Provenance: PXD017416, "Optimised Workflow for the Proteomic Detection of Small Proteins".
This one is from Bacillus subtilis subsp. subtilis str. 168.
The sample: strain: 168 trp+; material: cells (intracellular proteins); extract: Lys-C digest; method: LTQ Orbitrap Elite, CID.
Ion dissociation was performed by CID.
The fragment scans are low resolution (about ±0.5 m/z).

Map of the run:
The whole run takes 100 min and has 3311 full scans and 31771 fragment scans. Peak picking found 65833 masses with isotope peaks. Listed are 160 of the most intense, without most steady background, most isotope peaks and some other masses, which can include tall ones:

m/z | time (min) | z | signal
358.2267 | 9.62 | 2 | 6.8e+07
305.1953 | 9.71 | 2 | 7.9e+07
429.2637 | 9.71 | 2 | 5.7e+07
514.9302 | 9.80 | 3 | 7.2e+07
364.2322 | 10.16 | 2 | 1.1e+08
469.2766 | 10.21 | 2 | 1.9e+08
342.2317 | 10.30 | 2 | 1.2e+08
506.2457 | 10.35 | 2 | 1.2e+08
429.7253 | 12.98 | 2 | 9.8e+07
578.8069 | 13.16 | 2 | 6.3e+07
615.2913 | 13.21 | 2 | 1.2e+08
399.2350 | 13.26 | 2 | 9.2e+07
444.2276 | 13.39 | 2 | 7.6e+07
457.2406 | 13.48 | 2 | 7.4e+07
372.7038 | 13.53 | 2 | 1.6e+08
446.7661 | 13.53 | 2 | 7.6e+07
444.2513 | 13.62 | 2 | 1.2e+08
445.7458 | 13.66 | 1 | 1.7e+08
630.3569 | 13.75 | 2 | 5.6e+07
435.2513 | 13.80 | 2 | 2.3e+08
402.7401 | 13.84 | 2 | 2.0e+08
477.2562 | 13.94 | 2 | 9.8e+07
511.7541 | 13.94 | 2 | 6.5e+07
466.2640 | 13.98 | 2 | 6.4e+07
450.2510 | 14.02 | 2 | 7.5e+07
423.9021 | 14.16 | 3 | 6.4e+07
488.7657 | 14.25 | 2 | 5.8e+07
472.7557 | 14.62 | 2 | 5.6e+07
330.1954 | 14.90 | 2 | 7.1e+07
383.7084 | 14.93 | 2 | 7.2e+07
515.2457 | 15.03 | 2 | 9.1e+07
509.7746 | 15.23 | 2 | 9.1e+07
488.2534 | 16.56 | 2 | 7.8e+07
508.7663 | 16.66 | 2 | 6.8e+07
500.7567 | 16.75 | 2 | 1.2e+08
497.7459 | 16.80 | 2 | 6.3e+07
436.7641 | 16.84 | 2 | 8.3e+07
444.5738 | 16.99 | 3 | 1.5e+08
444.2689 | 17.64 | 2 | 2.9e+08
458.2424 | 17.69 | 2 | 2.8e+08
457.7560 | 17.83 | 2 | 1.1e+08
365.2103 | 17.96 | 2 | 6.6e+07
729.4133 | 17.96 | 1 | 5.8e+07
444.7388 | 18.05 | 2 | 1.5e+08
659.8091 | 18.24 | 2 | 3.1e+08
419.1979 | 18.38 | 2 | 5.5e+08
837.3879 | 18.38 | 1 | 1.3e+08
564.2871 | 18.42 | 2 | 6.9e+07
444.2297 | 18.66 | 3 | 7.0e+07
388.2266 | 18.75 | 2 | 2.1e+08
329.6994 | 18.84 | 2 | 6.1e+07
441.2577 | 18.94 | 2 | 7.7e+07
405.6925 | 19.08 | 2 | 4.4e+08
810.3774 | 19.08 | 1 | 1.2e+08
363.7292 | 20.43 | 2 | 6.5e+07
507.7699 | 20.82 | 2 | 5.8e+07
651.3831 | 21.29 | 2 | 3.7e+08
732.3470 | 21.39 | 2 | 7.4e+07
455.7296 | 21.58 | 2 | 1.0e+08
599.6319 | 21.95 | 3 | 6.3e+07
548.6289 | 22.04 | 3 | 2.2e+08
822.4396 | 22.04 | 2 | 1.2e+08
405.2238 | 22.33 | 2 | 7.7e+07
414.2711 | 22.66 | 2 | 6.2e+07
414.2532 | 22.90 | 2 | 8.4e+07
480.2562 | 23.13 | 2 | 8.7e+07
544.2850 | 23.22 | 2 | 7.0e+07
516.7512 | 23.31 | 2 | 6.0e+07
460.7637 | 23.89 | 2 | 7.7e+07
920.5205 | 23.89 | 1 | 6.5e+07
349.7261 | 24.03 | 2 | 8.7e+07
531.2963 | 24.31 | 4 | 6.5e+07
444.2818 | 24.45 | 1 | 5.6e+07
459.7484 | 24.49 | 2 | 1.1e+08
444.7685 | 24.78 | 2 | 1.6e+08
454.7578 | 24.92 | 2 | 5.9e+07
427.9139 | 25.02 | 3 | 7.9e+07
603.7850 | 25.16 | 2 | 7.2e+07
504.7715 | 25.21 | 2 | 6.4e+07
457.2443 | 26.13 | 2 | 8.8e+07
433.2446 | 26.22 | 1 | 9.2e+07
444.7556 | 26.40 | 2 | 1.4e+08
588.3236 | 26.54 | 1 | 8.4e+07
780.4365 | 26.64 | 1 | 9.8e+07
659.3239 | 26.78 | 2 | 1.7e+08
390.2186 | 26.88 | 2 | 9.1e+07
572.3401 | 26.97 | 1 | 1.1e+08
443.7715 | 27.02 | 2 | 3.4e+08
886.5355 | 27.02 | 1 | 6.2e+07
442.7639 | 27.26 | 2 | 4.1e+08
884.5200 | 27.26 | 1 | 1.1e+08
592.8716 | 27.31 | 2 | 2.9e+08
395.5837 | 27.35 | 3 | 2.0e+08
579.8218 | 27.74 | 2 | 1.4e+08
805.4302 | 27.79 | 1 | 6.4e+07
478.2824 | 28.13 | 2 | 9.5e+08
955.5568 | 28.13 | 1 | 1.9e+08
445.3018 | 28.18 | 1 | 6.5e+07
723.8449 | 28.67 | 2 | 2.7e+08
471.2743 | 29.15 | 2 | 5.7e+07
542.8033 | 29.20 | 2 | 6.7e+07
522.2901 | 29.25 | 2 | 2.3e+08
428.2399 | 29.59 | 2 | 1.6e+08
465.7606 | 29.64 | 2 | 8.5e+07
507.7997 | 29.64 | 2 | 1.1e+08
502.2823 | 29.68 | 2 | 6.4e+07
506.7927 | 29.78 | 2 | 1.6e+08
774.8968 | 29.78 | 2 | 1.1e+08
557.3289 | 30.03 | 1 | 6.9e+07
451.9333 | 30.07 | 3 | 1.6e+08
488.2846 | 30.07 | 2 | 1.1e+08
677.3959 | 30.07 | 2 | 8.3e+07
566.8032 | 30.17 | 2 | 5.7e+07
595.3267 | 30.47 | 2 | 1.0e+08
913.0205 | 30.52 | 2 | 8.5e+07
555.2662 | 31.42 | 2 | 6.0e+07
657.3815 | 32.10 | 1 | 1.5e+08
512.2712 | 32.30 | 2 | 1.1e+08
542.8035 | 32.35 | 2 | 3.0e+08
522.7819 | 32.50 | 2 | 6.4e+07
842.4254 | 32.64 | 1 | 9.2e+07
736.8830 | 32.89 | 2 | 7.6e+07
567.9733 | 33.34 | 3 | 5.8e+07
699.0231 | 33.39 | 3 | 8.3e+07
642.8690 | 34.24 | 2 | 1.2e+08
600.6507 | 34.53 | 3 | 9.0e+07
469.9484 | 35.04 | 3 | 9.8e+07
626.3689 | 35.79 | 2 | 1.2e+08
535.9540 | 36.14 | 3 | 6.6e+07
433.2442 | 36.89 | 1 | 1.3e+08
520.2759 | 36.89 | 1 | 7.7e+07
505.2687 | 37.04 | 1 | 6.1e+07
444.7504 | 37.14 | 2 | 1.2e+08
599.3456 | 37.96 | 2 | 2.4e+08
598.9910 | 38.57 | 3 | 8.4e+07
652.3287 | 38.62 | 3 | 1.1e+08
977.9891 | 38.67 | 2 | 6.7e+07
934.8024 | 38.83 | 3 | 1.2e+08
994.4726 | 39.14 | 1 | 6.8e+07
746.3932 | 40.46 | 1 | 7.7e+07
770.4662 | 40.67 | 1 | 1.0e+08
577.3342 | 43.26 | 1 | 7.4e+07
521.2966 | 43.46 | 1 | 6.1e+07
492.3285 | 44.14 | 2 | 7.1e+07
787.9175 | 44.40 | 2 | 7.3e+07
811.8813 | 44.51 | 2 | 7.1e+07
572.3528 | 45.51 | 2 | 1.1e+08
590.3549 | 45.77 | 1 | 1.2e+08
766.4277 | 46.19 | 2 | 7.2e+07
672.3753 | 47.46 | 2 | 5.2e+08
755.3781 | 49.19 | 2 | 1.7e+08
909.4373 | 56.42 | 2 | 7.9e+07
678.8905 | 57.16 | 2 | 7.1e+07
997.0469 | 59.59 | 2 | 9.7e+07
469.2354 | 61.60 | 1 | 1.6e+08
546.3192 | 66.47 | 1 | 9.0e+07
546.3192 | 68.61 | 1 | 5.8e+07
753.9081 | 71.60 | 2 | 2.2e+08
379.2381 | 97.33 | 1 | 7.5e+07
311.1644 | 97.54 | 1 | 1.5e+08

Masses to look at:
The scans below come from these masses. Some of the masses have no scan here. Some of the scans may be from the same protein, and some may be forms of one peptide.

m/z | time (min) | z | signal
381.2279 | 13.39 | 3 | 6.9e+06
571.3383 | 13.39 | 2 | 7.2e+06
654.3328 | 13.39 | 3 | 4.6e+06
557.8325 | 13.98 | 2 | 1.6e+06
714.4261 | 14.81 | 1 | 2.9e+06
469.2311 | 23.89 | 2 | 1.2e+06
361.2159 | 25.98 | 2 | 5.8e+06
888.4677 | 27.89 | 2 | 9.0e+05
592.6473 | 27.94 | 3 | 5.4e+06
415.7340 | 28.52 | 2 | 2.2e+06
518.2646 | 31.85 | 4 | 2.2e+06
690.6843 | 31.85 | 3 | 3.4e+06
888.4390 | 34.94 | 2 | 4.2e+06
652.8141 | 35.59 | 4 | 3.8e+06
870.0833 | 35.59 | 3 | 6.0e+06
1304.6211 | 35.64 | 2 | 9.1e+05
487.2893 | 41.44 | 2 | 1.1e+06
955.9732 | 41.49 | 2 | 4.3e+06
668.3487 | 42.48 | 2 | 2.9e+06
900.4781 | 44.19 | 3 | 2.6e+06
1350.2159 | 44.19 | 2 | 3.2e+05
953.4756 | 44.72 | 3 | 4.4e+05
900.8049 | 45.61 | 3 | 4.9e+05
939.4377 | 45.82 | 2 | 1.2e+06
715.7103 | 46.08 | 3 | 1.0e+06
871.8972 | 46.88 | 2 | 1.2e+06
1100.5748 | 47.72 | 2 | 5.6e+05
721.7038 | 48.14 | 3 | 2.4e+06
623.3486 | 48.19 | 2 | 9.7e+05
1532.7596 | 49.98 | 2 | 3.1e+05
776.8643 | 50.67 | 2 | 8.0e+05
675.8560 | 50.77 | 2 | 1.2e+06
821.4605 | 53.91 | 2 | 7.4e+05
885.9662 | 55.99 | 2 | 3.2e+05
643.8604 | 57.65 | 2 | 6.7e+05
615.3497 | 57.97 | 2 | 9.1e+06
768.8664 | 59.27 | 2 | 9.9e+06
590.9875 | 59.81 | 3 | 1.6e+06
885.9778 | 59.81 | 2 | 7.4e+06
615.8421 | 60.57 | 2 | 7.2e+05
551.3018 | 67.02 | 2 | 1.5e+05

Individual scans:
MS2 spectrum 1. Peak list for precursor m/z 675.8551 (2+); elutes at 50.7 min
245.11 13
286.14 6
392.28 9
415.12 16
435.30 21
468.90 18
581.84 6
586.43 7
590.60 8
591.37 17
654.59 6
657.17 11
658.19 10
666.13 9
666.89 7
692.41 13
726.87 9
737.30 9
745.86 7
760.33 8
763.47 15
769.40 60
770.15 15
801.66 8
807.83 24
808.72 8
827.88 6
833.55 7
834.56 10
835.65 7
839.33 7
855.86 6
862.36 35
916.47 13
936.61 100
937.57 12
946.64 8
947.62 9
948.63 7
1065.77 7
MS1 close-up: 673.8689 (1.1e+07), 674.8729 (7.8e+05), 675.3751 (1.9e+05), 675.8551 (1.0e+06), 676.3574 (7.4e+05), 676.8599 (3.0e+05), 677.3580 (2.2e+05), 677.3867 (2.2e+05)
Peak annotations: y8 936.61, y3 435.30, y8 2+ 468.90, y5 591.37, b4 415.12, y6 692.41, b9 916.47, y8 isotope 937.57, b7 760.33, b3 286.14, y10-H2O 2+ 581.84
Proposed peptides: {"GLDEPFTGVFIR": "very high"}
Protein: Pyridoxal 5'-phosphate synthase subunit PdxT (pdxT, P37528)

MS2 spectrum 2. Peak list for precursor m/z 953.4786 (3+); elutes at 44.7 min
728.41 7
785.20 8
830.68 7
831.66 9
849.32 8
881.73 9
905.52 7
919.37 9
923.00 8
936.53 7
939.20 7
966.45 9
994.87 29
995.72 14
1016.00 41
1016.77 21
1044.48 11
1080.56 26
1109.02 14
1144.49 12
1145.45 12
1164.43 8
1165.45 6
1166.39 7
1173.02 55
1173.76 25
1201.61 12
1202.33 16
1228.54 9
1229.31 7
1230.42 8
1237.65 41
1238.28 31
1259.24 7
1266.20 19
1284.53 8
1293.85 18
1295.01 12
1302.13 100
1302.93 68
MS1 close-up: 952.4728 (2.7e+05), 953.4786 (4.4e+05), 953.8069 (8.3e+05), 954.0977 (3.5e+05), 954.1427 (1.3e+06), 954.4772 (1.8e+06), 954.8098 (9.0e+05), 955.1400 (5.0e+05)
Peak annotations: -
Proposed peptides: none found

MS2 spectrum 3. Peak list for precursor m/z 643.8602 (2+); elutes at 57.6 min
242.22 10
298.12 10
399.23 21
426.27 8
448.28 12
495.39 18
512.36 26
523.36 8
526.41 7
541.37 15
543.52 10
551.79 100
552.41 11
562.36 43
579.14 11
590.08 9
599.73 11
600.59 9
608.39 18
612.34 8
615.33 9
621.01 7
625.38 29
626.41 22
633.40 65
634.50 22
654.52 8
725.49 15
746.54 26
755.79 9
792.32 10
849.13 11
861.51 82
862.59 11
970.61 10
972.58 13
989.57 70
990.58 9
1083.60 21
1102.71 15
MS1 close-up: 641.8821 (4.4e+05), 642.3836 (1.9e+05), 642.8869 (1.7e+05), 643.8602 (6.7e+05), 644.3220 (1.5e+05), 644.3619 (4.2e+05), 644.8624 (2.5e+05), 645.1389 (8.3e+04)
Peak annotations: -
Proposed peptides: unknown

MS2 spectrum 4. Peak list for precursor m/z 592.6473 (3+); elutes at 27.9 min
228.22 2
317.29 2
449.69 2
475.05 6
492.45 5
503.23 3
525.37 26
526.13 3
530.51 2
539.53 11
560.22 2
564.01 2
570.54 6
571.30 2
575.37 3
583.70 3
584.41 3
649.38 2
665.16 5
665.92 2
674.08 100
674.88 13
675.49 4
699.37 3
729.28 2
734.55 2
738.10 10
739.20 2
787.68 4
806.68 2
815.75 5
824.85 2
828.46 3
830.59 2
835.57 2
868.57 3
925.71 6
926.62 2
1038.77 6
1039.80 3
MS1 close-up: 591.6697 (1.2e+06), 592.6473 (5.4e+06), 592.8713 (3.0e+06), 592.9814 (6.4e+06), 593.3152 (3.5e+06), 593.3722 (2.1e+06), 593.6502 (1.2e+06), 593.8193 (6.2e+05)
Peak annotations: y12 2+ 674.08, y14 3+ 525.37, y9 2+ 539.53, y13 2+ 738.10, y8 2+ 475.05, b15 2+ 815.75, y13 3+ 492.45, y14 2+ 787.68, b8 828.46, b7 699.37, b6 584.41, b12 2+ 649.38, y6 734.55, y7 835.57
Proposed peptides: {"SDVKPGDELTVRFGQK": "very high"}
Protein: RQC P-site tRNA stabilizing factor (rqcP, P37557)

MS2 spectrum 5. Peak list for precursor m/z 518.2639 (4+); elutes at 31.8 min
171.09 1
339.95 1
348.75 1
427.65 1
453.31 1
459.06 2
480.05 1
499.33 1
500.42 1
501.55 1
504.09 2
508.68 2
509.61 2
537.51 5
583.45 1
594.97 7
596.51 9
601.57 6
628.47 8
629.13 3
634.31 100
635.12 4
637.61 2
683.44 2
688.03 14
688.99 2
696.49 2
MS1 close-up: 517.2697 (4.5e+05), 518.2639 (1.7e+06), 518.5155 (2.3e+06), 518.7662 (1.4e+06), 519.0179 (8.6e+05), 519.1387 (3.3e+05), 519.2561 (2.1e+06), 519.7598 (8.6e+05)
Peak annotations: y15 3+ 634.31, y10 2+ 688.03, y14 3+ 596.51, y15-NH3 3+ or y15-H2O 3+ 628.47, y9 2+ 594.97, y8 2+ 537.51, y10 3+ 459.06
Proposed peptides: {"GLIRAGQWDYERVTYDK": "high"}
Protein: Uncharacterized protein YlbA (ylbA, O34743)

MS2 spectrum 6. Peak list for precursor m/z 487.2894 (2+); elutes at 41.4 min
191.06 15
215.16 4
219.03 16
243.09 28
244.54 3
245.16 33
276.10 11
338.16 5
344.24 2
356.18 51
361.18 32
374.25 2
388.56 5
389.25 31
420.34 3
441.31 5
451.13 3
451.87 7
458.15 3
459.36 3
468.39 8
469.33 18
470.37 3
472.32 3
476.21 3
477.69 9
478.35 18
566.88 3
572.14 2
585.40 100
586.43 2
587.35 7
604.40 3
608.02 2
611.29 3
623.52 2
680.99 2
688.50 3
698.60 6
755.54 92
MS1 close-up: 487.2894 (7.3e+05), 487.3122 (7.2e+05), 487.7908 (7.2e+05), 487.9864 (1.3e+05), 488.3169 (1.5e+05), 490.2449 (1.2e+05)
Peak annotations: y5 585.40, y7 755.54, y4 2+ 245.16, b4 389.25, parent-H2O 2+ 478.35, b2 219.03, a2 191.06, y2 or b3 276.10, b5-H2O 468.39, y8 2+ 451.87, y5 isotope 586.43
Proposed peptides: {"AFGIPLVEK": "very high"}
Protein: DEAD-box ATP-dependent RNA helicase CshA (cshA, P96614)

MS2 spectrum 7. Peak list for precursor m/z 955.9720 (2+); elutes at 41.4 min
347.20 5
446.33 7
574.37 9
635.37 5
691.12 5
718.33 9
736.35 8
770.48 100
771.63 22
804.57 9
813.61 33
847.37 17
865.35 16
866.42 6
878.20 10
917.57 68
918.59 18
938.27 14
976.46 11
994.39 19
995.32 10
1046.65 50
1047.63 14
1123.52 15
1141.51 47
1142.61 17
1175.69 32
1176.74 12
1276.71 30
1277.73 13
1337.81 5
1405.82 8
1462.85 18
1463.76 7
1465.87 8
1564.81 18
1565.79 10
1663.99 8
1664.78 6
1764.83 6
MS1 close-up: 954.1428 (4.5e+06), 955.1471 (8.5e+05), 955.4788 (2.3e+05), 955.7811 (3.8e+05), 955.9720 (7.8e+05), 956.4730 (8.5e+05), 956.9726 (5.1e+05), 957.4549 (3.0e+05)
Peak annotations: y7 770.48, y8 917.57, y9 1046.65, b10 1141.51, y14 2+ 813.61, y10 1175.69, y11 1276.71, y7 isotope 771.63, b9 994.39, b14 1564.81, y13 1462.85, y8 isotope 918.59, b8-H2O 847.37, b10 isotope 1142.61, b8 865.35, b10-H2O 1123.52, y9 isotope 1047.63, y11 isotope 1277.73, y10 isotope 1176.74, b9-H2O 976.46, b14 isotope 1565.79, y15 2+ 878.20, b9 isotope 995.32, y14-H2O 2+ 804.57, y5 574.37, b7-H2O 718.33, y12 1405.82, b15 1663.99, b7 736.35, b13 1465.87, y13 isotope 1463.76, y4 446.33, b8 isotope 866.42, b16 1764.83, b12 1337.81, y3 347.20, b6 635.37
Proposed peptides: {"GVEYGETEEFPVQVVTK": "very high"}
Protein: Uncharacterized protein YlbA (ylbA, O34743)

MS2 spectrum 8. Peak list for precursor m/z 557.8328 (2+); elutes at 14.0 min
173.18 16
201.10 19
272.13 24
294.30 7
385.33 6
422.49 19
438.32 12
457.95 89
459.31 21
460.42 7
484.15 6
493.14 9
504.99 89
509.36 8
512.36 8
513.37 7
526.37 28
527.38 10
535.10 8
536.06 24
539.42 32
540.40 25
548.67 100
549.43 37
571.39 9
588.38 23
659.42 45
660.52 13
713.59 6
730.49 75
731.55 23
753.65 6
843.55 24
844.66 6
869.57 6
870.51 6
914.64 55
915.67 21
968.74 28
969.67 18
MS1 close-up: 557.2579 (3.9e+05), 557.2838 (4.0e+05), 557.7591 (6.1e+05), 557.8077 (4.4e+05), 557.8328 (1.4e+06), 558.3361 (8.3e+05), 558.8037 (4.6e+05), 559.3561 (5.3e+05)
Peak annotations: parent-H2O 2+ 548.67, y9 2+ 457.95, y7 730.49, y9 914.64, y6 659.42, b10 968.74, b3 272.13, y8 843.55, y5 588.38, y7 isotope 731.55, y4 459.31, y9 isotope 915.67, y8 2+ 422.49, b2 201.10, b10 isotope 969.67, a2 173.18, y6 isotope 660.52, b5-H2O 438.32, b6 527.38, y5-NH3 571.39, b6-H2O 509.36, y4 isotope 460.42, b9 869.57, y8 isotope 844.66, b4 385.33
Proposed peptides: {"TVALAAERGVK": "very high"}
Protein: 5-oxoprolinase subunit A (pxpA, P42963)

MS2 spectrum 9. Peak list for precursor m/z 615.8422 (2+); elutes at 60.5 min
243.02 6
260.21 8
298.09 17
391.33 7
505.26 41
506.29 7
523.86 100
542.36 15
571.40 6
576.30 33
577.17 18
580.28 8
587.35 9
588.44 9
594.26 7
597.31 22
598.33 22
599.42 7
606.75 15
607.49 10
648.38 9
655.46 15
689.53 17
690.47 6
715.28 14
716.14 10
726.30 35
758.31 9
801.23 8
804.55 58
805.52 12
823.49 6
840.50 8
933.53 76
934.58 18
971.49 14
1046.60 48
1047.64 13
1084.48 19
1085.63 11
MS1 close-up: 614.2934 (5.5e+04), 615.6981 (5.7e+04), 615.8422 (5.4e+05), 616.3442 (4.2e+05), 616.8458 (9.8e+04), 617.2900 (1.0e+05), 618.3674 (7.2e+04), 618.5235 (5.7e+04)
Peak annotations: y9 2+ 523.86, y8 933.53, y7 804.55, y9 1046.60, y4 505.26, b7 726.30, y5 576.30, b10 1084.48, y8 isotope 934.58, y6 689.53, b3 298.09, b6 655.46, b5 542.36, parent-H2O 2+ 606.75, b9 971.49, y9 isotope 1047.64, y7 isotope 805.52, b10 isotope 1085.63, y10 2+ 580.28, b8 840.50, y2 260.21, y4 isotope 506.29, y3 391.33, y2-NH3 243.02, y10-H2O 2+ 571.40, b8-NH3 823.49, y6 isotope 690.47
Proposed peptides: {"ALIQ[Deamidated]DIANMLK": "very high"}
Protein: Uncharacterized protein YlbA (ylbA, O34743)

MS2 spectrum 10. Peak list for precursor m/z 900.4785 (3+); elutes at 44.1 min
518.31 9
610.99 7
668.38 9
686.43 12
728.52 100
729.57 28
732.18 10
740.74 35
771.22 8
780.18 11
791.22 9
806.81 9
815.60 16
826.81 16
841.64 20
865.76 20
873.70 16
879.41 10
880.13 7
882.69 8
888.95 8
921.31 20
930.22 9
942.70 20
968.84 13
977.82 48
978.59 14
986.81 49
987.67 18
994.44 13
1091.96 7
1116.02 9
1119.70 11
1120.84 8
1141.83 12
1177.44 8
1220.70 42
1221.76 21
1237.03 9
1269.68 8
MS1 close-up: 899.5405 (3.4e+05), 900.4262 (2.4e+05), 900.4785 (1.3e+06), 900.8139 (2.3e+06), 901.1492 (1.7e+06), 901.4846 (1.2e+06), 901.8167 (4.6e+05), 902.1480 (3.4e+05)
Peak annotations: y7 728.52, b18 2+ 986.81, b18-H2O 2+ 977.82, b11 1220.70, y14 2+ 740.74, y7 isotope 729.57, b11 isotope 1221.76, b17-H2O 2+ 921.31, y8 841.64, y9 942.70, b15 2+ 815.60, y16 2+ 826.81, y11 1141.83, b10 1119.70, b14 2+ 780.18, b16 2+ 879.41, y15 2+ 791.22, y5 518.31, b17 2+ 930.22, b14-H2O 2+ 771.22, b10 isotope 1120.84, b20 2+ 1091.96, b11 2+ 610.99
Proposed peptides: {"AINRMGFEEATPIQAQTIPLGLSNK": "high"}
Protein: DEAD-box ATP-dependent RNA helicase CshA (cshA, P96614)

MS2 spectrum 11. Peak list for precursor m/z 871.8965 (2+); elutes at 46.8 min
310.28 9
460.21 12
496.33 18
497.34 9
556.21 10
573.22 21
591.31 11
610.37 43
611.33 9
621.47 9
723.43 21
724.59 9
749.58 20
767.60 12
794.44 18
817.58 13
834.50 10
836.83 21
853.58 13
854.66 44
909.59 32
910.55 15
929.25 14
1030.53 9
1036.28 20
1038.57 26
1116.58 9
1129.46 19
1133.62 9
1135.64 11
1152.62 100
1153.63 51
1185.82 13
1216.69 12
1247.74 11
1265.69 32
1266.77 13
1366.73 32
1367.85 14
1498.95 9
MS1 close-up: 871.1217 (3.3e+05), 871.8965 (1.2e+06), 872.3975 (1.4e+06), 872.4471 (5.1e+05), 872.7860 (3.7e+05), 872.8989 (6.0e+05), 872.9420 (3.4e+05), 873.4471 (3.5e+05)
Peak annotations: y9 1152.62, y9 isotope 1153.63, y4 610.37, y10 1265.69, y11 1366.73, y7 909.59, y8 1038.57, b5-H2O 573.22, y5 723.43, y12 2+ 749.58, y6 794.44, y3 496.33, y7 isotope 910.55, y11 isotope 1367.85, y10 isotope 1266.77, b4-H2O 460.21, y9-NH3 1135.64, b5 591.31, b11 or y10-H2O 1247.74, b7 834.50, y5 isotope 724.59, b10 1133.62, b10-NH3 1116.58, y4 isotope 611.33, y2 310.28
Proposed peptides: {"MNMTINEDALNWYK": "very high"}
Protein: Pyruvate dehydrogenase inhibitor (pdhI, Q45063)

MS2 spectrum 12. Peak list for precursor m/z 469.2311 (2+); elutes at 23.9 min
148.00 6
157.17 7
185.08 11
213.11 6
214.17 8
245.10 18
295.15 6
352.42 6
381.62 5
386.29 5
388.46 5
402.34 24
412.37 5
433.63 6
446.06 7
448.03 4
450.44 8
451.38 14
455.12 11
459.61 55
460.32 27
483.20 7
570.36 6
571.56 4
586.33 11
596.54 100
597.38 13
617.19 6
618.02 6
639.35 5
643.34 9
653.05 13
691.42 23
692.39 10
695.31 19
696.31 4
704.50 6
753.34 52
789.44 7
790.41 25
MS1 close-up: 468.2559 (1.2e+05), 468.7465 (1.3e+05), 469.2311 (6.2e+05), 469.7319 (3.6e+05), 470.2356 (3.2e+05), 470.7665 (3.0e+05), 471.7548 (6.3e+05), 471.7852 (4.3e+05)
Peak annotations: y6 753.34, parent-H2O 2+ 460.32, b7 790.41, b2 185.08, b5 586.33, b6 643.34, y4 483.20, a2 157.17, y1 148.00, y2 295.15, y5 639.35
Proposed peptides: {"AINRMGFE": "very high"}
Protein: DEAD-box ATP-dependent RNA helicase CshA (cshA, P96614)

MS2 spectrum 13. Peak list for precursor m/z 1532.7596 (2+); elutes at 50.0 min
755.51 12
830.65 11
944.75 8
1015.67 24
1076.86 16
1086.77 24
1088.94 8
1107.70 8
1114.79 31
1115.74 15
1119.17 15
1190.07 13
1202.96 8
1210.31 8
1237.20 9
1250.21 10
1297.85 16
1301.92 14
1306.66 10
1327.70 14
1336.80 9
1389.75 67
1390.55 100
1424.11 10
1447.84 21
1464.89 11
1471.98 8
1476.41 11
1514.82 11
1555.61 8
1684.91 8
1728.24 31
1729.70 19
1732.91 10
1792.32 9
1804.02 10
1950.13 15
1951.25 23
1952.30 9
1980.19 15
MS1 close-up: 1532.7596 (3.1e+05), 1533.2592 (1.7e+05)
Peak annotations: y26 2+ 1390.55, y11 1086.77, y27 2+ or y14-H2O 1447.84, y19 1950.13, y28 2+ 1476.41, y13 1336.80
Proposed peptides: {"IGDGEQRFIVGPC[Carbamidomethyl]AVESYEQVAEVAAAAK": "low", "IGDGQQRFIVGPC[Carbamidomethyl]AVESYEQVAEVAAAAK at M+1": "very low"}
More than one sequence is compatible with the scan.
Protein: Protein AroA(G) (aroA, P39912) (or a close relative), if the peptide is right

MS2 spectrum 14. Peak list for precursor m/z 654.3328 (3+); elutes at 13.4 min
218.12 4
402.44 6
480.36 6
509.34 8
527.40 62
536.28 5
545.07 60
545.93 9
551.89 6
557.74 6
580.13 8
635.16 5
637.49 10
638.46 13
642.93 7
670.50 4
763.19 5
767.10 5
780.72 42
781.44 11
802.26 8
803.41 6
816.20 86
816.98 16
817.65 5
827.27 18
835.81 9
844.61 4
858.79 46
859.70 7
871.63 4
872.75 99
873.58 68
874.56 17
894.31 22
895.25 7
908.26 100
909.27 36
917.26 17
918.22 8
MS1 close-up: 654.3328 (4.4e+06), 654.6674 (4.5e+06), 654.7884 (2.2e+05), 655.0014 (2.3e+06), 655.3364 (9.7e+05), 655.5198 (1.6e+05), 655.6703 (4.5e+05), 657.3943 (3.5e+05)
Peak annotations: b18 2+ 908.26, b17 2+ 872.75, b16 2+ 816.20, y10 2+ 545.07, b15 2+ 780.72, y17 2+ 917.26, y16 2+ 835.81, b11 2+ 580.13, y9 2+ 480.36, y2 218.12
Proposed peptides: {"GAYPGRAAEERGQSEAIAK": "very high"}
Protein: Acetyl-coenzyme A carboxylase carboxyl transferase subunit alpha (accA, O34847)

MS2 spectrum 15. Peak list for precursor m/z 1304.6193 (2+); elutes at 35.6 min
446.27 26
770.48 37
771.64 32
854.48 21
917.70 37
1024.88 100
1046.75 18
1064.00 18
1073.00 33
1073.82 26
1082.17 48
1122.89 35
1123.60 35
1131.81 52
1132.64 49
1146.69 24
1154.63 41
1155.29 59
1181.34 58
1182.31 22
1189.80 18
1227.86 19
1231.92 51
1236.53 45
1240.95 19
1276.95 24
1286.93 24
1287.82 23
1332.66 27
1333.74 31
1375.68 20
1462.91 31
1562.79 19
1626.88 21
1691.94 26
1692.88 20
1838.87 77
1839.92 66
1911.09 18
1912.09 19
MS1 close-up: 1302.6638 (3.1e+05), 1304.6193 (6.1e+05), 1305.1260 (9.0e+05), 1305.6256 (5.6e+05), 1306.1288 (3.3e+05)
Compared with scan 7, this peptide measures about 697.29 Da heavier. Shared peaks include that scan's y7, y8, y9, y11 and y13. Moved by the same mass: scan 7's b6 to 1332.66 (b11 here), b8 to 1562.79 (b13 here), b9 to 1691.94 (b14 here), b10 to 1838.87 (b15 here).
Peak annotations: y18 2+ 1024.88, b15 1838.87, b15 isotope 1839.92, b20 2+ 1181.34, b19 2+ 1131.81, b21 2+ 1231.92, b18 2+ 1082.17, y21 2+ 1236.53, y20 2+ 1154.63, y7 770.48, y8 917.70, y19 2+ 1073.00, y13 1462.91, b11 1332.66, b14 1691.94, y4 or b3-H2O 446.27, b9 1146.69, y11 1276.95, b7 854.48, b14 isotope 1692.88, y17 isotope 1912.09, b13 1562.79, y9 1046.75, y17 1911.09
Proposed peptides: {"HYYPHGVEYGETEEFPVQVVTK": "very high"}
Protein: Uncharacterized protein YlbA (ylbA, O34743)

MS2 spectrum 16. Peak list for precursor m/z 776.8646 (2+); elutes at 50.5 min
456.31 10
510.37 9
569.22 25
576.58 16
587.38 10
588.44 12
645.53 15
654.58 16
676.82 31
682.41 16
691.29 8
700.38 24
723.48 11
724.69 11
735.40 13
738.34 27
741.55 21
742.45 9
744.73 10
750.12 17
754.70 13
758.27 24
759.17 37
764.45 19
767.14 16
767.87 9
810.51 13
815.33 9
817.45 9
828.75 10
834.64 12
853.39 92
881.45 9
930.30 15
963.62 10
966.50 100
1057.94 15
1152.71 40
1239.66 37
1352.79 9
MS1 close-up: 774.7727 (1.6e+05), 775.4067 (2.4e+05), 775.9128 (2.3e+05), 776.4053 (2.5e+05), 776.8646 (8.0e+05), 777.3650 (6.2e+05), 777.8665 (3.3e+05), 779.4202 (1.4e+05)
Peak annotations: y8 966.50, y7 853.39, y9 1152.71, y10 1239.66, y11 2+ 676.82, y6 738.34, b5-H2O 569.22, b6 700.38, y12 2+ 741.55, b6-H2O 682.41, b8 930.30, b5 587.38, b7 815.33, y11 1352.79, y4 510.37, parent-H2O 2+ 767.87
Proposed peptides: {"AELSWLDDLM[Oxidation]ESK": "very high"}
Protein: Uncharacterized protein YlbA (ylbA, O34743)

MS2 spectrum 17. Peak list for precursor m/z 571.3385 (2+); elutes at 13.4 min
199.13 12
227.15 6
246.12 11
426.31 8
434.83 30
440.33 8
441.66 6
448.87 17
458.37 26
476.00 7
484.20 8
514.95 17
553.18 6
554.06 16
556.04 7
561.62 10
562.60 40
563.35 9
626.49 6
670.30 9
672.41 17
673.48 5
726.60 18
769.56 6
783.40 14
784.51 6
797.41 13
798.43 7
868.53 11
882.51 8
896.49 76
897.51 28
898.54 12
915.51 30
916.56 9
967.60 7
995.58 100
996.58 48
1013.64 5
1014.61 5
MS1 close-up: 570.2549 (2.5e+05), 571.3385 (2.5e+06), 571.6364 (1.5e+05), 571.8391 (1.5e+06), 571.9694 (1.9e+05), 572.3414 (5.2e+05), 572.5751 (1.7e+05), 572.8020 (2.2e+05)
Peak annotations: b9 995.58, b8 896.49, b9 isotope 996.58, parent-H2O 2+ 562.60, y8 915.51, y8 2+ 458.37, y6 672.41, y9 2+ 514.95, b8 2+ 448.87, y7-H2O 783.40, b7 797.41, a2 199.13, y2 246.12, a8 868.53, y8 isotope 916.56, a9 967.60, b7 isotope 798.43, b2 227.15, b5 626.49, y6 isotope 673.48
Proposed peptides: {"LINERGNVVK": "very high"}
Protein: Protein AroA(G) (aroA, P39912)

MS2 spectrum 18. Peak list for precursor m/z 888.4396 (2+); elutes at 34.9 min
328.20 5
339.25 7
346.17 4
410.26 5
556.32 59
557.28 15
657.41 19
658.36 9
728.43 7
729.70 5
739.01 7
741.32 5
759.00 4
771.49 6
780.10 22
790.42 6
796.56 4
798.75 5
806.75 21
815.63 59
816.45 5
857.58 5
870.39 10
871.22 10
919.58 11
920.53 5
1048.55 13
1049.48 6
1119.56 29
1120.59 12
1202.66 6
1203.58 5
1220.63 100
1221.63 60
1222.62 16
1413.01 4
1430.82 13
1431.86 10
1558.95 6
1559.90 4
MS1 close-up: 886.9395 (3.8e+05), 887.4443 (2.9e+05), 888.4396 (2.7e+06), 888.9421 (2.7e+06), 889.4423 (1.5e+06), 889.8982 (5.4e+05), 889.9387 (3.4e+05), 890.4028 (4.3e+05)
Against scan 10, this peptide measures about 923.55 Da lighter. The peaks in common include that scan's b10, b11, b14 2+ and b15 2+.
Peak annotations: b11 1220.63, b11 isotope 1221.63, y5 556.32, b15 2+ 815.63, b10 1119.56, b14 2+ 780.10, y6 657.41, y5 isotope 557.28, b13 1430.82, b9 1048.55, b10 isotope 1120.59, b8 919.58, b13 isotope 1431.86, y6 isotope 658.36, y7 728.43, b14 1558.95, b11-H2O 1202.66, b7 790.42, b9 isotope 1049.48, y3-H2O 328.20, b8 isotope 920.53, y8 857.58, b14 isotope 1559.90, y3 346.17, y14 2+ 796.56
Proposed peptides: {"AINRMGFEEATPIQAQ": "very high"}
Protein: DEAD-box ATP-dependent RNA helicase CshA (cshA, P96614)

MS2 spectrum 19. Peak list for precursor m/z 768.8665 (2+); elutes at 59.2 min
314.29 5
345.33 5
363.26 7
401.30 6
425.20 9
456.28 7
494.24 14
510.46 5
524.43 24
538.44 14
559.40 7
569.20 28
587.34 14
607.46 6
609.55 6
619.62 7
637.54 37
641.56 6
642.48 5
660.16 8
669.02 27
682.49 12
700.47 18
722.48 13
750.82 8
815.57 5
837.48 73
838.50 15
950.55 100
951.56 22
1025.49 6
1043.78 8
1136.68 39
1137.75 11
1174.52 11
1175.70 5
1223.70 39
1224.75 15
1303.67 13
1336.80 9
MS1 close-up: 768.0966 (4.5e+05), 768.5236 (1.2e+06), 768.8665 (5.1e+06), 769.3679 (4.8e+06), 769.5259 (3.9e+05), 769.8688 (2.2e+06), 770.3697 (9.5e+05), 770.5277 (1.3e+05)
Relative to scan 16, the neutral mass is about 16.00 Da lighter. Recurring here: scan 16's b5, b6 and b7. Shifted by that mass: scan 16's y4 to 494.24, y6 to 722.48, y7 to 837.48, y8 to 950.55, y9 to 1136.68.
Peak annotations: y8 950.55, y7 837.48, y9 1136.68, y10 1223.70, y9 2+ or b5-H2O 569.20, y11 2+ 669.02, y8 isotope 951.56, b6 700.47, y10 isotope 1224.75, y7 isotope 838.50, b5 587.34, y4 494.24, y6 722.48, b11 1303.67, b6-H2O 682.49, b10 1174.52, y9 isotope 1137.75, y11 1336.80, b9 1043.78, y11-H2O 2+ 660.16, y3 363.26, a5 559.40, b4 401.30, y5 607.46, b9-H2O 1025.49, y3-H2O 345.33, b7 815.57, b3 314.29, b10 isotope 1175.70
Proposed peptides: {"AELSWLDDLMESK": "very high"}
Protein: Uncharacterized protein YlbA (ylbA, O34743)

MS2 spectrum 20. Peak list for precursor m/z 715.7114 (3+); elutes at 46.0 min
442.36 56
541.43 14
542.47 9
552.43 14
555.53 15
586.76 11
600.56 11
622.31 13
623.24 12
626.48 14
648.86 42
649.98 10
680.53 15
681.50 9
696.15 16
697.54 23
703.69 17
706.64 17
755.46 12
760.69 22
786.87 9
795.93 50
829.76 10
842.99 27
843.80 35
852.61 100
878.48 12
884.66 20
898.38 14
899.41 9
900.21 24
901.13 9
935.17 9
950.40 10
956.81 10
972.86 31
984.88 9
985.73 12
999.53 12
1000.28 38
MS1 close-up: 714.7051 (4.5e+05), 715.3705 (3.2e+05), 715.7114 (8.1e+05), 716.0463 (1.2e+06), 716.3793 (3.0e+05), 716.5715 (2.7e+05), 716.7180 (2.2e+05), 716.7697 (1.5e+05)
Peak annotations: b16 2+ 852.61, y4 442.36, b15 2+ 795.93, b19 2+ 1000.28, b14 2+ 760.69, y8 884.66, b13 2+ 696.15, y5 555.53, y6 626.48, b10 2+ 552.43, b12-H2O 2+ 622.31, y7 755.46, b15-H2O 2+ 786.87
Proposed peptides: {"EGYRNILDAASAEEAIPVVK": "very high"}
Protein: Transcriptional regulatory protein YvrH (yvrH, P94504)

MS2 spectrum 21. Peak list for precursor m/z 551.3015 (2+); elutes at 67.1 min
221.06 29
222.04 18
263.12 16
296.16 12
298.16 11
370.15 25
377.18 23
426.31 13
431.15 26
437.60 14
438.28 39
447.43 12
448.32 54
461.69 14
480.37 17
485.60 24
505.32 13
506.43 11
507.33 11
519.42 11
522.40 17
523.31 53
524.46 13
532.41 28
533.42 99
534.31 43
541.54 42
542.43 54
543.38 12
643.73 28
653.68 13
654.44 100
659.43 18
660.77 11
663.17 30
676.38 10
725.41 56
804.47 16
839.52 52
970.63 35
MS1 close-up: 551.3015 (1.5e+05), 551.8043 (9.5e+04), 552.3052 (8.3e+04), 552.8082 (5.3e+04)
Peak annotations: b6 654.44, b7 725.41, y4 448.32, parent-H2O 2+ 542.43, b5-H2O 523.31, b8 839.52, b5 541.54, b9 970.63, y4-NH3 431.15, y3 377.18, y6-NH3 659.43, y7 804.47, y2 263.12, b5-H2O isotope 524.46, b4 426.31, b3 298.16, y6 676.38
Proposed peptides: {"ALIQDIANML": "very high"}
Protein: Uncharacterized protein YlbA (ylbA, O34743)

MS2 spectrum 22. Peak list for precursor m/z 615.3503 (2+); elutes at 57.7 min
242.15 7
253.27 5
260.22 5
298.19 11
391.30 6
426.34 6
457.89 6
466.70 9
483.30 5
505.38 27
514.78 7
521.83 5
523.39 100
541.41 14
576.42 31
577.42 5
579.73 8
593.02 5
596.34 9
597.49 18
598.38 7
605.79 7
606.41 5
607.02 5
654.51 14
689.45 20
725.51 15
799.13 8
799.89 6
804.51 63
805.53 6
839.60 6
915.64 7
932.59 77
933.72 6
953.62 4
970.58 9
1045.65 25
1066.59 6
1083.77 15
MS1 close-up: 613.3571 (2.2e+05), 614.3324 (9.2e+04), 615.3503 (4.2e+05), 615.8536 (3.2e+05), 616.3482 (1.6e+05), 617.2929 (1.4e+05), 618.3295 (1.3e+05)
Relative to scan 9, this peptide measures about 0.98 Da lighter. Recurring here: that scan's b3, y2, y3, y4, y5, y6 and y7.
Peak annotations: y9 2+ or b5-H2O 523.39, y8 932.59, y7 804.51, y5 576.42, y4 505.38, y9 1045.65, y6 689.45, b7 725.51, b10 1083.77, b5 541.41, b6 654.51, b3 298.19, b9 970.58, y8 2+ 466.70, y8-NH3 915.64, y8 isotope 933.72, b4 426.34, y3 391.30, b10-NH3 1066.59, y8-H2O 2+ 457.89, b8 839.60, y7 isotope 805.53, y2 260.22, y5 isotope 577.42, parent-H2O 2+ 606.41, b9-NH3 953.62
Proposed peptides: {"ALIQDIANMLK": "very high"}
Protein: Uncharacterized protein YlbA (ylbA, O34743)

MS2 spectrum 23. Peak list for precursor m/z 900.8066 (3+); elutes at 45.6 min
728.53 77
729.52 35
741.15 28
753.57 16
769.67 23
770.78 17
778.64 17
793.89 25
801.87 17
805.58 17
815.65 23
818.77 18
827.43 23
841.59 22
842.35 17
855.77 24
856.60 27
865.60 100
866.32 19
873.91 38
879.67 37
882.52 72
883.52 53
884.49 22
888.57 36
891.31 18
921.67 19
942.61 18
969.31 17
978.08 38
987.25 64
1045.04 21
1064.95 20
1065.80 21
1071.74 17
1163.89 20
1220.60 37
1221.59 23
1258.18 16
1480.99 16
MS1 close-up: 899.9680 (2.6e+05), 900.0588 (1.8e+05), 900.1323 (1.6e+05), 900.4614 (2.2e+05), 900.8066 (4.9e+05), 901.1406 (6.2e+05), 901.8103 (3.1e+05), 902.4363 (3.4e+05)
Against scan 10, this peptide measures about 0.98 Da heavier. Recurring here: scan 10's b15 2+, b18 2+, y7, y8, y9 and y14 2+.
Peak annotations: y7 728.53, b18 2+ 987.25, b18-H2O 2+ 978.08, b11 or b23 2+ 1220.60, y7 isotope 729.52, y14 2+ 741.15, y16 2+ 827.43, b15 2+ 815.65, y8 841.59, b17-H2O 2+ 921.67, y9 942.61, y10 1071.74, y22 3+ 801.87, y14 1480.99
Proposed peptides: {"AINRMGFEEATPIQAQ[Deamidated]TIPLGLSNK": "low", "AINRMGFEEATPIQ[Deamidated]AQTIPLGLSNK": "very low"}
The peaks do not settle the modification site.
Protein: DEAD-box ATP-dependent RNA helicase CshA (cshA, P96614), if the peptide is right

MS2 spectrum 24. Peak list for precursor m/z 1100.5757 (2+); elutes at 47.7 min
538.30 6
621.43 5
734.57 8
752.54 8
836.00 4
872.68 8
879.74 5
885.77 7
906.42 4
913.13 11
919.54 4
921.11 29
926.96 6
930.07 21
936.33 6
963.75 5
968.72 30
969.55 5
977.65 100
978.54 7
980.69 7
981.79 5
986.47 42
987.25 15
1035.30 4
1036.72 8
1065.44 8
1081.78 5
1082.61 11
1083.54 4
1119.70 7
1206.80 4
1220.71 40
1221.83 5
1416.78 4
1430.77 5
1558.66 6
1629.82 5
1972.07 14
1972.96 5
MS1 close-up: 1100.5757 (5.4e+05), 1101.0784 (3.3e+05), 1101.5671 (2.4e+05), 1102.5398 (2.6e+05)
Compared with scan 18, this peptide measures about 424.27 Da heavier. The peaks in common include scan 18's b8, b10, b11 and b13. Shifted by that mass: scan 18's y5 to 980.69 (y9 here), y6 to 1081.78 (y10 here).
Peak annotations: b18-H2O 2+ 977.65, b18 2+ 986.47, b11 1220.71, b17-H2O 2+ 921.11, b17 2+ 930.07, b18 1972.07, y19 2+ 1065.44, y7-H2O 752.54, b10 1119.70, y9 980.69, y9-NH3 963.75, y10 1081.78, b18 isotope 1972.96, b15 1629.82, b11 isotope 1221.83, b13 1430.77, y9 isotope 981.79, b8 919.54, b19 2+ 1035.30
Proposed peptides: {"AINRMGFEEATPIQAQTIPL": "very high"}
Protein: DEAD-box ATP-dependent RNA helicase CshA (cshA, P96614)

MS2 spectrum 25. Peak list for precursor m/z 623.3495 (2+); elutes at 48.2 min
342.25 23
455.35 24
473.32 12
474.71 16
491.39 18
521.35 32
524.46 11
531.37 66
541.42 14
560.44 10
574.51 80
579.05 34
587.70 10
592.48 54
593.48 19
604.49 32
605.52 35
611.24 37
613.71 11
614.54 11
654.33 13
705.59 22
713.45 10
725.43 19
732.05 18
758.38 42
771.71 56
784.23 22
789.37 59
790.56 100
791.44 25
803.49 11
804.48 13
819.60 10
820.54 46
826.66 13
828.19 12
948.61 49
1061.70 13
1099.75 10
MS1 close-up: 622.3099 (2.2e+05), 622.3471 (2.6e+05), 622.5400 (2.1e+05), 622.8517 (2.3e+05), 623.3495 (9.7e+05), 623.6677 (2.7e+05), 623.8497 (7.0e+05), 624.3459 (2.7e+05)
Relative to scan 22, the neutral mass is about 16.00 Da heavier. Shared peaks include scan 22's b5 and b7. Moved by the same mass: that scan's b10 to 1099.75, y4 to 521.35, y5 to 592.48, y6 to 705.59, y7 to 820.54.
Peak annotations: y9 2+ 531.37, y5 592.48, y8 948.61, y7 820.54, y4 521.35, y6 705.59, y5 isotope 593.48, b7 725.43, b5 541.42, y9 1061.70, y7-NH3 803.49, b5-NH3 524.46, b10 1099.75
Proposed peptides: {"ALIQDIANM[Oxidation]LK": "very high"}
Protein: Uncharacterized protein YlbA (ylbA, O34743)

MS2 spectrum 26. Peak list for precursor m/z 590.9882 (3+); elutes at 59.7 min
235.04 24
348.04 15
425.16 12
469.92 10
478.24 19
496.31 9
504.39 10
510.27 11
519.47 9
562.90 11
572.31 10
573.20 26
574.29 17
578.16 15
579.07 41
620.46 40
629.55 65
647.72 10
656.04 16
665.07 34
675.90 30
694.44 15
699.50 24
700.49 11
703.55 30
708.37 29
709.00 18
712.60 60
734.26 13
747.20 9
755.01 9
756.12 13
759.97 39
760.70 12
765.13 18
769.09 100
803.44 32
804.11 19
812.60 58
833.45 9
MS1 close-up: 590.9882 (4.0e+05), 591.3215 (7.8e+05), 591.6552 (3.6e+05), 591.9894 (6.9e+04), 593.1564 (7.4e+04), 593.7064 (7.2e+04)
Peak annotations: b14 2+ 769.09, y11 2+ 629.55, b13 2+ 712.60, b15 2+ 812.60, b14-H2O 2+ 759.97, y12 2+ 665.07, b15-H2O 2+ 803.44, b13-H2O 2+ 703.55, y13 2+ 708.37, y2 235.04, y14 2+ 765.13, y5 578.16, y3 348.04, y6 734.26, b4-H2O 425.16, b10-H2O 2+ 510.27, b12 2+ 647.72, b9 2+ 469.92, y7 833.45, b10 2+ 519.47
Proposed peptides: {"ELLSAPLDVVRTELSE": "very high"}
Protein: Putative monooxygenase YcnE (ycnE, P94425)

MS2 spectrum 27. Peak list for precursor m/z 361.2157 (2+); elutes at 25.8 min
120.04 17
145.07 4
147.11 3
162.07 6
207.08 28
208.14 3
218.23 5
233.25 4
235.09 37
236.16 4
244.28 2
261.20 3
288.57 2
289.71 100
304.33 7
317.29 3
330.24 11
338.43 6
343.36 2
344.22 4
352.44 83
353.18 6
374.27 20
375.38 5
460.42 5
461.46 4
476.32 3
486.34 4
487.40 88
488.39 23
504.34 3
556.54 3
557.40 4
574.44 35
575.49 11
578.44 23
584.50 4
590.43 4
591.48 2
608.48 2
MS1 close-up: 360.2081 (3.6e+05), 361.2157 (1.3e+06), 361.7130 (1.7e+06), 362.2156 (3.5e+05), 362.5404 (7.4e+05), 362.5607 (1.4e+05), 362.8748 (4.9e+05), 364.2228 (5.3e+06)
Peak annotations: y5 487.40, parent-H2O 2+ 352.44, b2 235.09, y6 574.44, a2 207.08, y5 isotope 488.39, y4 374.27, y6 isotope 575.49, b3-H2O 330.24, y2 218.23, y4 isotope 375.38, b5-H2O 486.34, y1 147.11, a5 476.32, b5 504.34, y3 317.29, y5 2+ 244.28
Proposed peptides: {"FSLGVAK": "very high"}
Protein: Pyruvate dehydrogenase inhibitor (pdhI, Q45063)

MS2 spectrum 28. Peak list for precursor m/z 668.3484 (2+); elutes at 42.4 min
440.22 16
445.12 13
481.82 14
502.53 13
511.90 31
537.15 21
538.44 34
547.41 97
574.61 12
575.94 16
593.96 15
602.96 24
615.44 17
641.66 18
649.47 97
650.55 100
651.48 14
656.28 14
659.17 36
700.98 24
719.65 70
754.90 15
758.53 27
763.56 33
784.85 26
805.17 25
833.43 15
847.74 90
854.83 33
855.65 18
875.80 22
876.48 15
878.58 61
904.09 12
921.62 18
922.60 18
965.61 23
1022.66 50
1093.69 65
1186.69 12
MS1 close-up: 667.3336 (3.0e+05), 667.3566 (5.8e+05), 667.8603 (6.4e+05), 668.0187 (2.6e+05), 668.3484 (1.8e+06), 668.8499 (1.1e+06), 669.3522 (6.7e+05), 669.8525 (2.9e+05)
Peak annotations: y6 649.47, y11 2+ 547.41, y11 1093.69, y8 878.58, y10 1022.66, parent-H2O 2+ 659.17, y7 763.56, y10 2+ 511.90, b12 2+ 602.96, y9 965.61, b9 921.62, b5-H2O 440.22, b12-H2O 1186.69
Proposed peptides: {"EIAGSDNPHLGLL": "very high"}
Protein: Pyridoxal 5'-phosphate synthase subunit PdxT (pdxT, P37528)

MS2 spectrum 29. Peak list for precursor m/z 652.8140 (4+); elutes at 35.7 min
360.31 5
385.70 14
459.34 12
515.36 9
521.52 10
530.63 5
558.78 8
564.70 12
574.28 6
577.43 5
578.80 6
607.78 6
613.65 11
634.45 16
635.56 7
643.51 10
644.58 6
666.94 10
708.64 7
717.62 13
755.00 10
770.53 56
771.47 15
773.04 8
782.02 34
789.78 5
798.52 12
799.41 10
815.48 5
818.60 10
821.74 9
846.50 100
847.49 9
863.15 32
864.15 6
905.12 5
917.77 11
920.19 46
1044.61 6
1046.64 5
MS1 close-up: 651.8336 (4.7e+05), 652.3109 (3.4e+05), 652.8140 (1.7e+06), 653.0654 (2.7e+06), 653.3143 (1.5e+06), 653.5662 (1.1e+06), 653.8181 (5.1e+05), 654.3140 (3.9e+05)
The same neutral mass as scan 15, at another charge and at about the same time. Shared peaks include that scan's y7, y8 and y9.
Peak annotations: b14 2+ 846.50, y7 770.53, b15 2+ 920.19, b13 2+ 782.02, y7 isotope 771.47, y7 2+ 385.70, b12 2+ 717.62, b14 3+ or b9-H2O 2+ 564.70, y8 2+ 459.34, b15 3+ 613.65, y8 917.77, b19 3+ 755.00, b11 2+ 666.94, b21 3+ 821.74, b13-H2O 2+ 773.04, y9 1046.64
Proposed peptides: {"HYYPHGVEYGETEEFPVQVVTK": "high"}
Protein: Uncharacterized protein YlbA (ylbA, O34743)

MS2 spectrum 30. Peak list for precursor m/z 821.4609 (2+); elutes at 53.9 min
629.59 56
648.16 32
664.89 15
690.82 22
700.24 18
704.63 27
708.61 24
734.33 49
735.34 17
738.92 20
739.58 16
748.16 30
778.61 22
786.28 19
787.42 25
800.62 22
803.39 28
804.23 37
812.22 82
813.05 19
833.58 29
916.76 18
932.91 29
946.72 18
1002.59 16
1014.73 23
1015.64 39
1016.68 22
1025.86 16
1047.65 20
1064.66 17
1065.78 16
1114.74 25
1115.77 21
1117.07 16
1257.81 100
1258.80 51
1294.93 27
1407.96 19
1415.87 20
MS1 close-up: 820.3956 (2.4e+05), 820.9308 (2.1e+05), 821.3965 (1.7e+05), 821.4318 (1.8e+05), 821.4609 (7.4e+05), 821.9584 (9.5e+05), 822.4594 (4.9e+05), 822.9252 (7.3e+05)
Against scan 26, the neutral mass is about 129.04 Da lighter. Recurring here: scan 26's y6, y7, y11 2+, y12 2+ and y13 2+. Shifted by that mass, divided by the ion's charge: that scan's b13 2+ to 648.16 (b12 2+ here), b14 2+ to 704.63 (b13 2+ here), b15 2+ to 748.16 (b14 2+ here).
Peak annotations: y11 1257.81, parent-H2O 2+ 812.22, y11 2+ 629.59, y11 isotope 1258.80, y6 734.33, b12 2+ 648.16, b14 2+ 748.16, y7 833.58, b13 2+ 704.63, b12 1294.93, y13 2+ 708.61, y9 1047.65, y13 1415.87, b13 1407.96, y6 isotope 735.34, b10 1064.66, y12 2+ 664.89
Proposed peptides: {"LLSAPLDVVRTELSE": "very high"}
Protein: Putative monooxygenase YcnE (ycnE, P94425)

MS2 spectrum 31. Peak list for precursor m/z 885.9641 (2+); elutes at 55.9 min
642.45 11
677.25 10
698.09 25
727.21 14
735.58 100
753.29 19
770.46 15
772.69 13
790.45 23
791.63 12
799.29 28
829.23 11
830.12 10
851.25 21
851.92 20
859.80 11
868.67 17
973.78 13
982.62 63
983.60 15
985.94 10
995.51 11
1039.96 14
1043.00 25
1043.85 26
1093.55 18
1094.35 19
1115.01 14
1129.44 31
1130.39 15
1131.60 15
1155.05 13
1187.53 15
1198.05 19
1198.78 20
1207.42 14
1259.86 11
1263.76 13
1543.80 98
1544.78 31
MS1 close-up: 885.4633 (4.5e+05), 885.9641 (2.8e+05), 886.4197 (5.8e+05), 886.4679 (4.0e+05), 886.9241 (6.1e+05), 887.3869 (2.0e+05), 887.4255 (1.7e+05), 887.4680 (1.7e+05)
Peak annotations: -
Proposed peptides: unknown

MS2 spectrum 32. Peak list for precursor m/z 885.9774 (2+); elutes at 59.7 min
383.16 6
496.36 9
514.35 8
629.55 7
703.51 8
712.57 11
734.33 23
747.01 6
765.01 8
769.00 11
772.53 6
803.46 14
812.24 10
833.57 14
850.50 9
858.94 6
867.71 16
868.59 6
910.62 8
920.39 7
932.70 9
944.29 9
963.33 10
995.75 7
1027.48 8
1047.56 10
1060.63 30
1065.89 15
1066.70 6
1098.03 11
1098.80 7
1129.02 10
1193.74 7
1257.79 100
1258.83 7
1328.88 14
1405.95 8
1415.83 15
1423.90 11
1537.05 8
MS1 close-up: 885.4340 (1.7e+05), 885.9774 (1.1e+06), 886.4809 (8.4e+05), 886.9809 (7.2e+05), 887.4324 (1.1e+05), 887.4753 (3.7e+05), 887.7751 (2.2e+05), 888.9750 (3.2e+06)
Same neutral mass as scan 26, in a different charge state and at about the same time. The peaks in common include that scan's b13 2+, b14 2+, y6, y7, y11 2+ and y14 2+.
Peak annotations: y11 1257.79, y6 734.33, y13 1415.83, y12 1328.88, y7 833.57, b14 2+ 769.00, b13 2+ 712.57, b13 1423.90, y9 1047.56, y8 932.70, b5-H2O 496.36, b13-H2O 1405.95, b5 514.35, y14 2+ 765.01, b14 1537.05, a9 910.62, y11 isotope 1258.83, b11 1193.74, y11 2+ 629.55
Proposed peptides: {"ELLSAPLDVVRTELSE": "very high"}
Protein: Putative monooxygenase YcnE (ycnE, P94425)

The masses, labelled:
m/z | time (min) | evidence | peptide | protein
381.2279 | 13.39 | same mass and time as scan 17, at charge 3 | LINERGNVVK | aroA
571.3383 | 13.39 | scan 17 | LINERGNVVK | aroA
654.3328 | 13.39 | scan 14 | GAYPGRAAEERGQSEAIAK | accA
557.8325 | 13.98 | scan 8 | TVALAAERGVK | pxpA
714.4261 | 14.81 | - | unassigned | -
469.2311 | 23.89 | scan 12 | AINRMGFE | cshA
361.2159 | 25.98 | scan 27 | FSLGVAK | pdhI
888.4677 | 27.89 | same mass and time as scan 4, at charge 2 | SDVKPGDELTVRFGQK | rqcP
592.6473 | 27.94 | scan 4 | SDVKPGDELTVRFGQK | rqcP
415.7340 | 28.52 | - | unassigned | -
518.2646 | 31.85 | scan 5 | GLIRAGQWDYERVTYDK | ylbA
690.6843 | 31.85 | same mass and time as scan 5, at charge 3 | GLIRAGQWDYERVTYDK | ylbA
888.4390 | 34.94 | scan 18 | AINRMGFEEATPIQAQ | cshA
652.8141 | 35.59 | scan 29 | HYYPHGVEYGETEEFPVQVVTK | ylbA
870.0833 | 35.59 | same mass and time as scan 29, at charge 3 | HYYPHGVEYGETEEFPVQVVTK | ylbA
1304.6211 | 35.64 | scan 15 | HYYPHGVEYGETEEFPVQVVTK | ylbA
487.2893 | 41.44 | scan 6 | AFGIPLVEK | cshA
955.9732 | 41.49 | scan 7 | GVEYGETEEFPVQVVTK | ylbA
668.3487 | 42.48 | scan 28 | EIAGSDNPHLGLL | pdxT
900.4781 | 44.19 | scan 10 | AINRMGFEEATPIQAQTIPLGLSNK | cshA
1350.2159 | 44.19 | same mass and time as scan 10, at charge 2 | AINRMGFEEATPIQAQTIPLGLSNK | cshA
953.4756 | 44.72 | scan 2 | unassigned | -
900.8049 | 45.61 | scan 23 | AINRMGFEEATPIQAQ[Deamidated]TIPLGLSNK (uncertain) | cshA, if the peptide is right
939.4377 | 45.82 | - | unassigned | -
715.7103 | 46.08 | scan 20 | EGYRNILDAASAEEAIPVVK | yvrH
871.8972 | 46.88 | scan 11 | MNMTINEDALNWYK | pdhI
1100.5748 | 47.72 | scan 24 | AINRMGFEEATPIQAQTIPL | cshA
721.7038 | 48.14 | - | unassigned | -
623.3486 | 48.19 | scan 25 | ALIQDIANM[Oxidation]LK | ylbA
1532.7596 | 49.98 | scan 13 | IGDGEQRFIVGPC[Carbamidomethyl]AVESYEQVAEVAAAAK (uncertain) | aroA (or a close relative), if the peptide is right
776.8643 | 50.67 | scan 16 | AELSWLDDLM[Oxidation]ESK | ylbA
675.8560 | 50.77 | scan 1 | GLDEPFTGVFIR | pdxT
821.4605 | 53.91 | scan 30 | LLSAPLDVVRTELSE | ycnE
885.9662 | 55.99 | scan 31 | unassigned | -
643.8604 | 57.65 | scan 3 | unassigned | -
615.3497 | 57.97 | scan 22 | ALIQDIANMLK | ylbA
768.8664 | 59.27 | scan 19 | AELSWLDDLMESK | ylbA
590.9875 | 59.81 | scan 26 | ELLSAPLDVVRTELSE | ycnE
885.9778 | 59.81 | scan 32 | ELLSAPLDVVRTELSE | ycnE
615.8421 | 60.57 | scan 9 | ALIQ[Deamidated]DIANMLK | ylbA
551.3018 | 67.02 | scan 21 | ALIQDIANML | ylbA

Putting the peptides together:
- Scans 1 and 28: 2 peptides of Pyridoxal 5'-phosphate synthase subunit PdxT (pdxT, P37528). These scans cover residues 88-100 and 124-135 of its 196 residues.
- Scans 5, 7, 9, 15, 16, 19, 21, 22, 25 and 29: 6 peptides of Uncharacterized protein YlbA (ylbA, O34743). These scans cover residues 14-43, 82-103 and 106-116 of its 120 residues.
- Scans 6, 10, 12, 18 and 24: 5 peptides of DEAD-box ATP-dependent RNA helicase CshA (cshA, P96614). These scans cover residues 17-41 and 56-64 of its 494 residues. Scan 23 may belong here too.
- Scans 11 and 27: 2 peptides of Pyruvate dehydrogenase inhibitor (pdhI, Q45063). These scans cover residues 1-14 and 41-47 of its 95 residues.
- Scans 26, 30 and 32: 2 peptides of Putative monooxygenase YcnE (ycnE, P94425). These scans cover residues 80-95 of its 95 residues.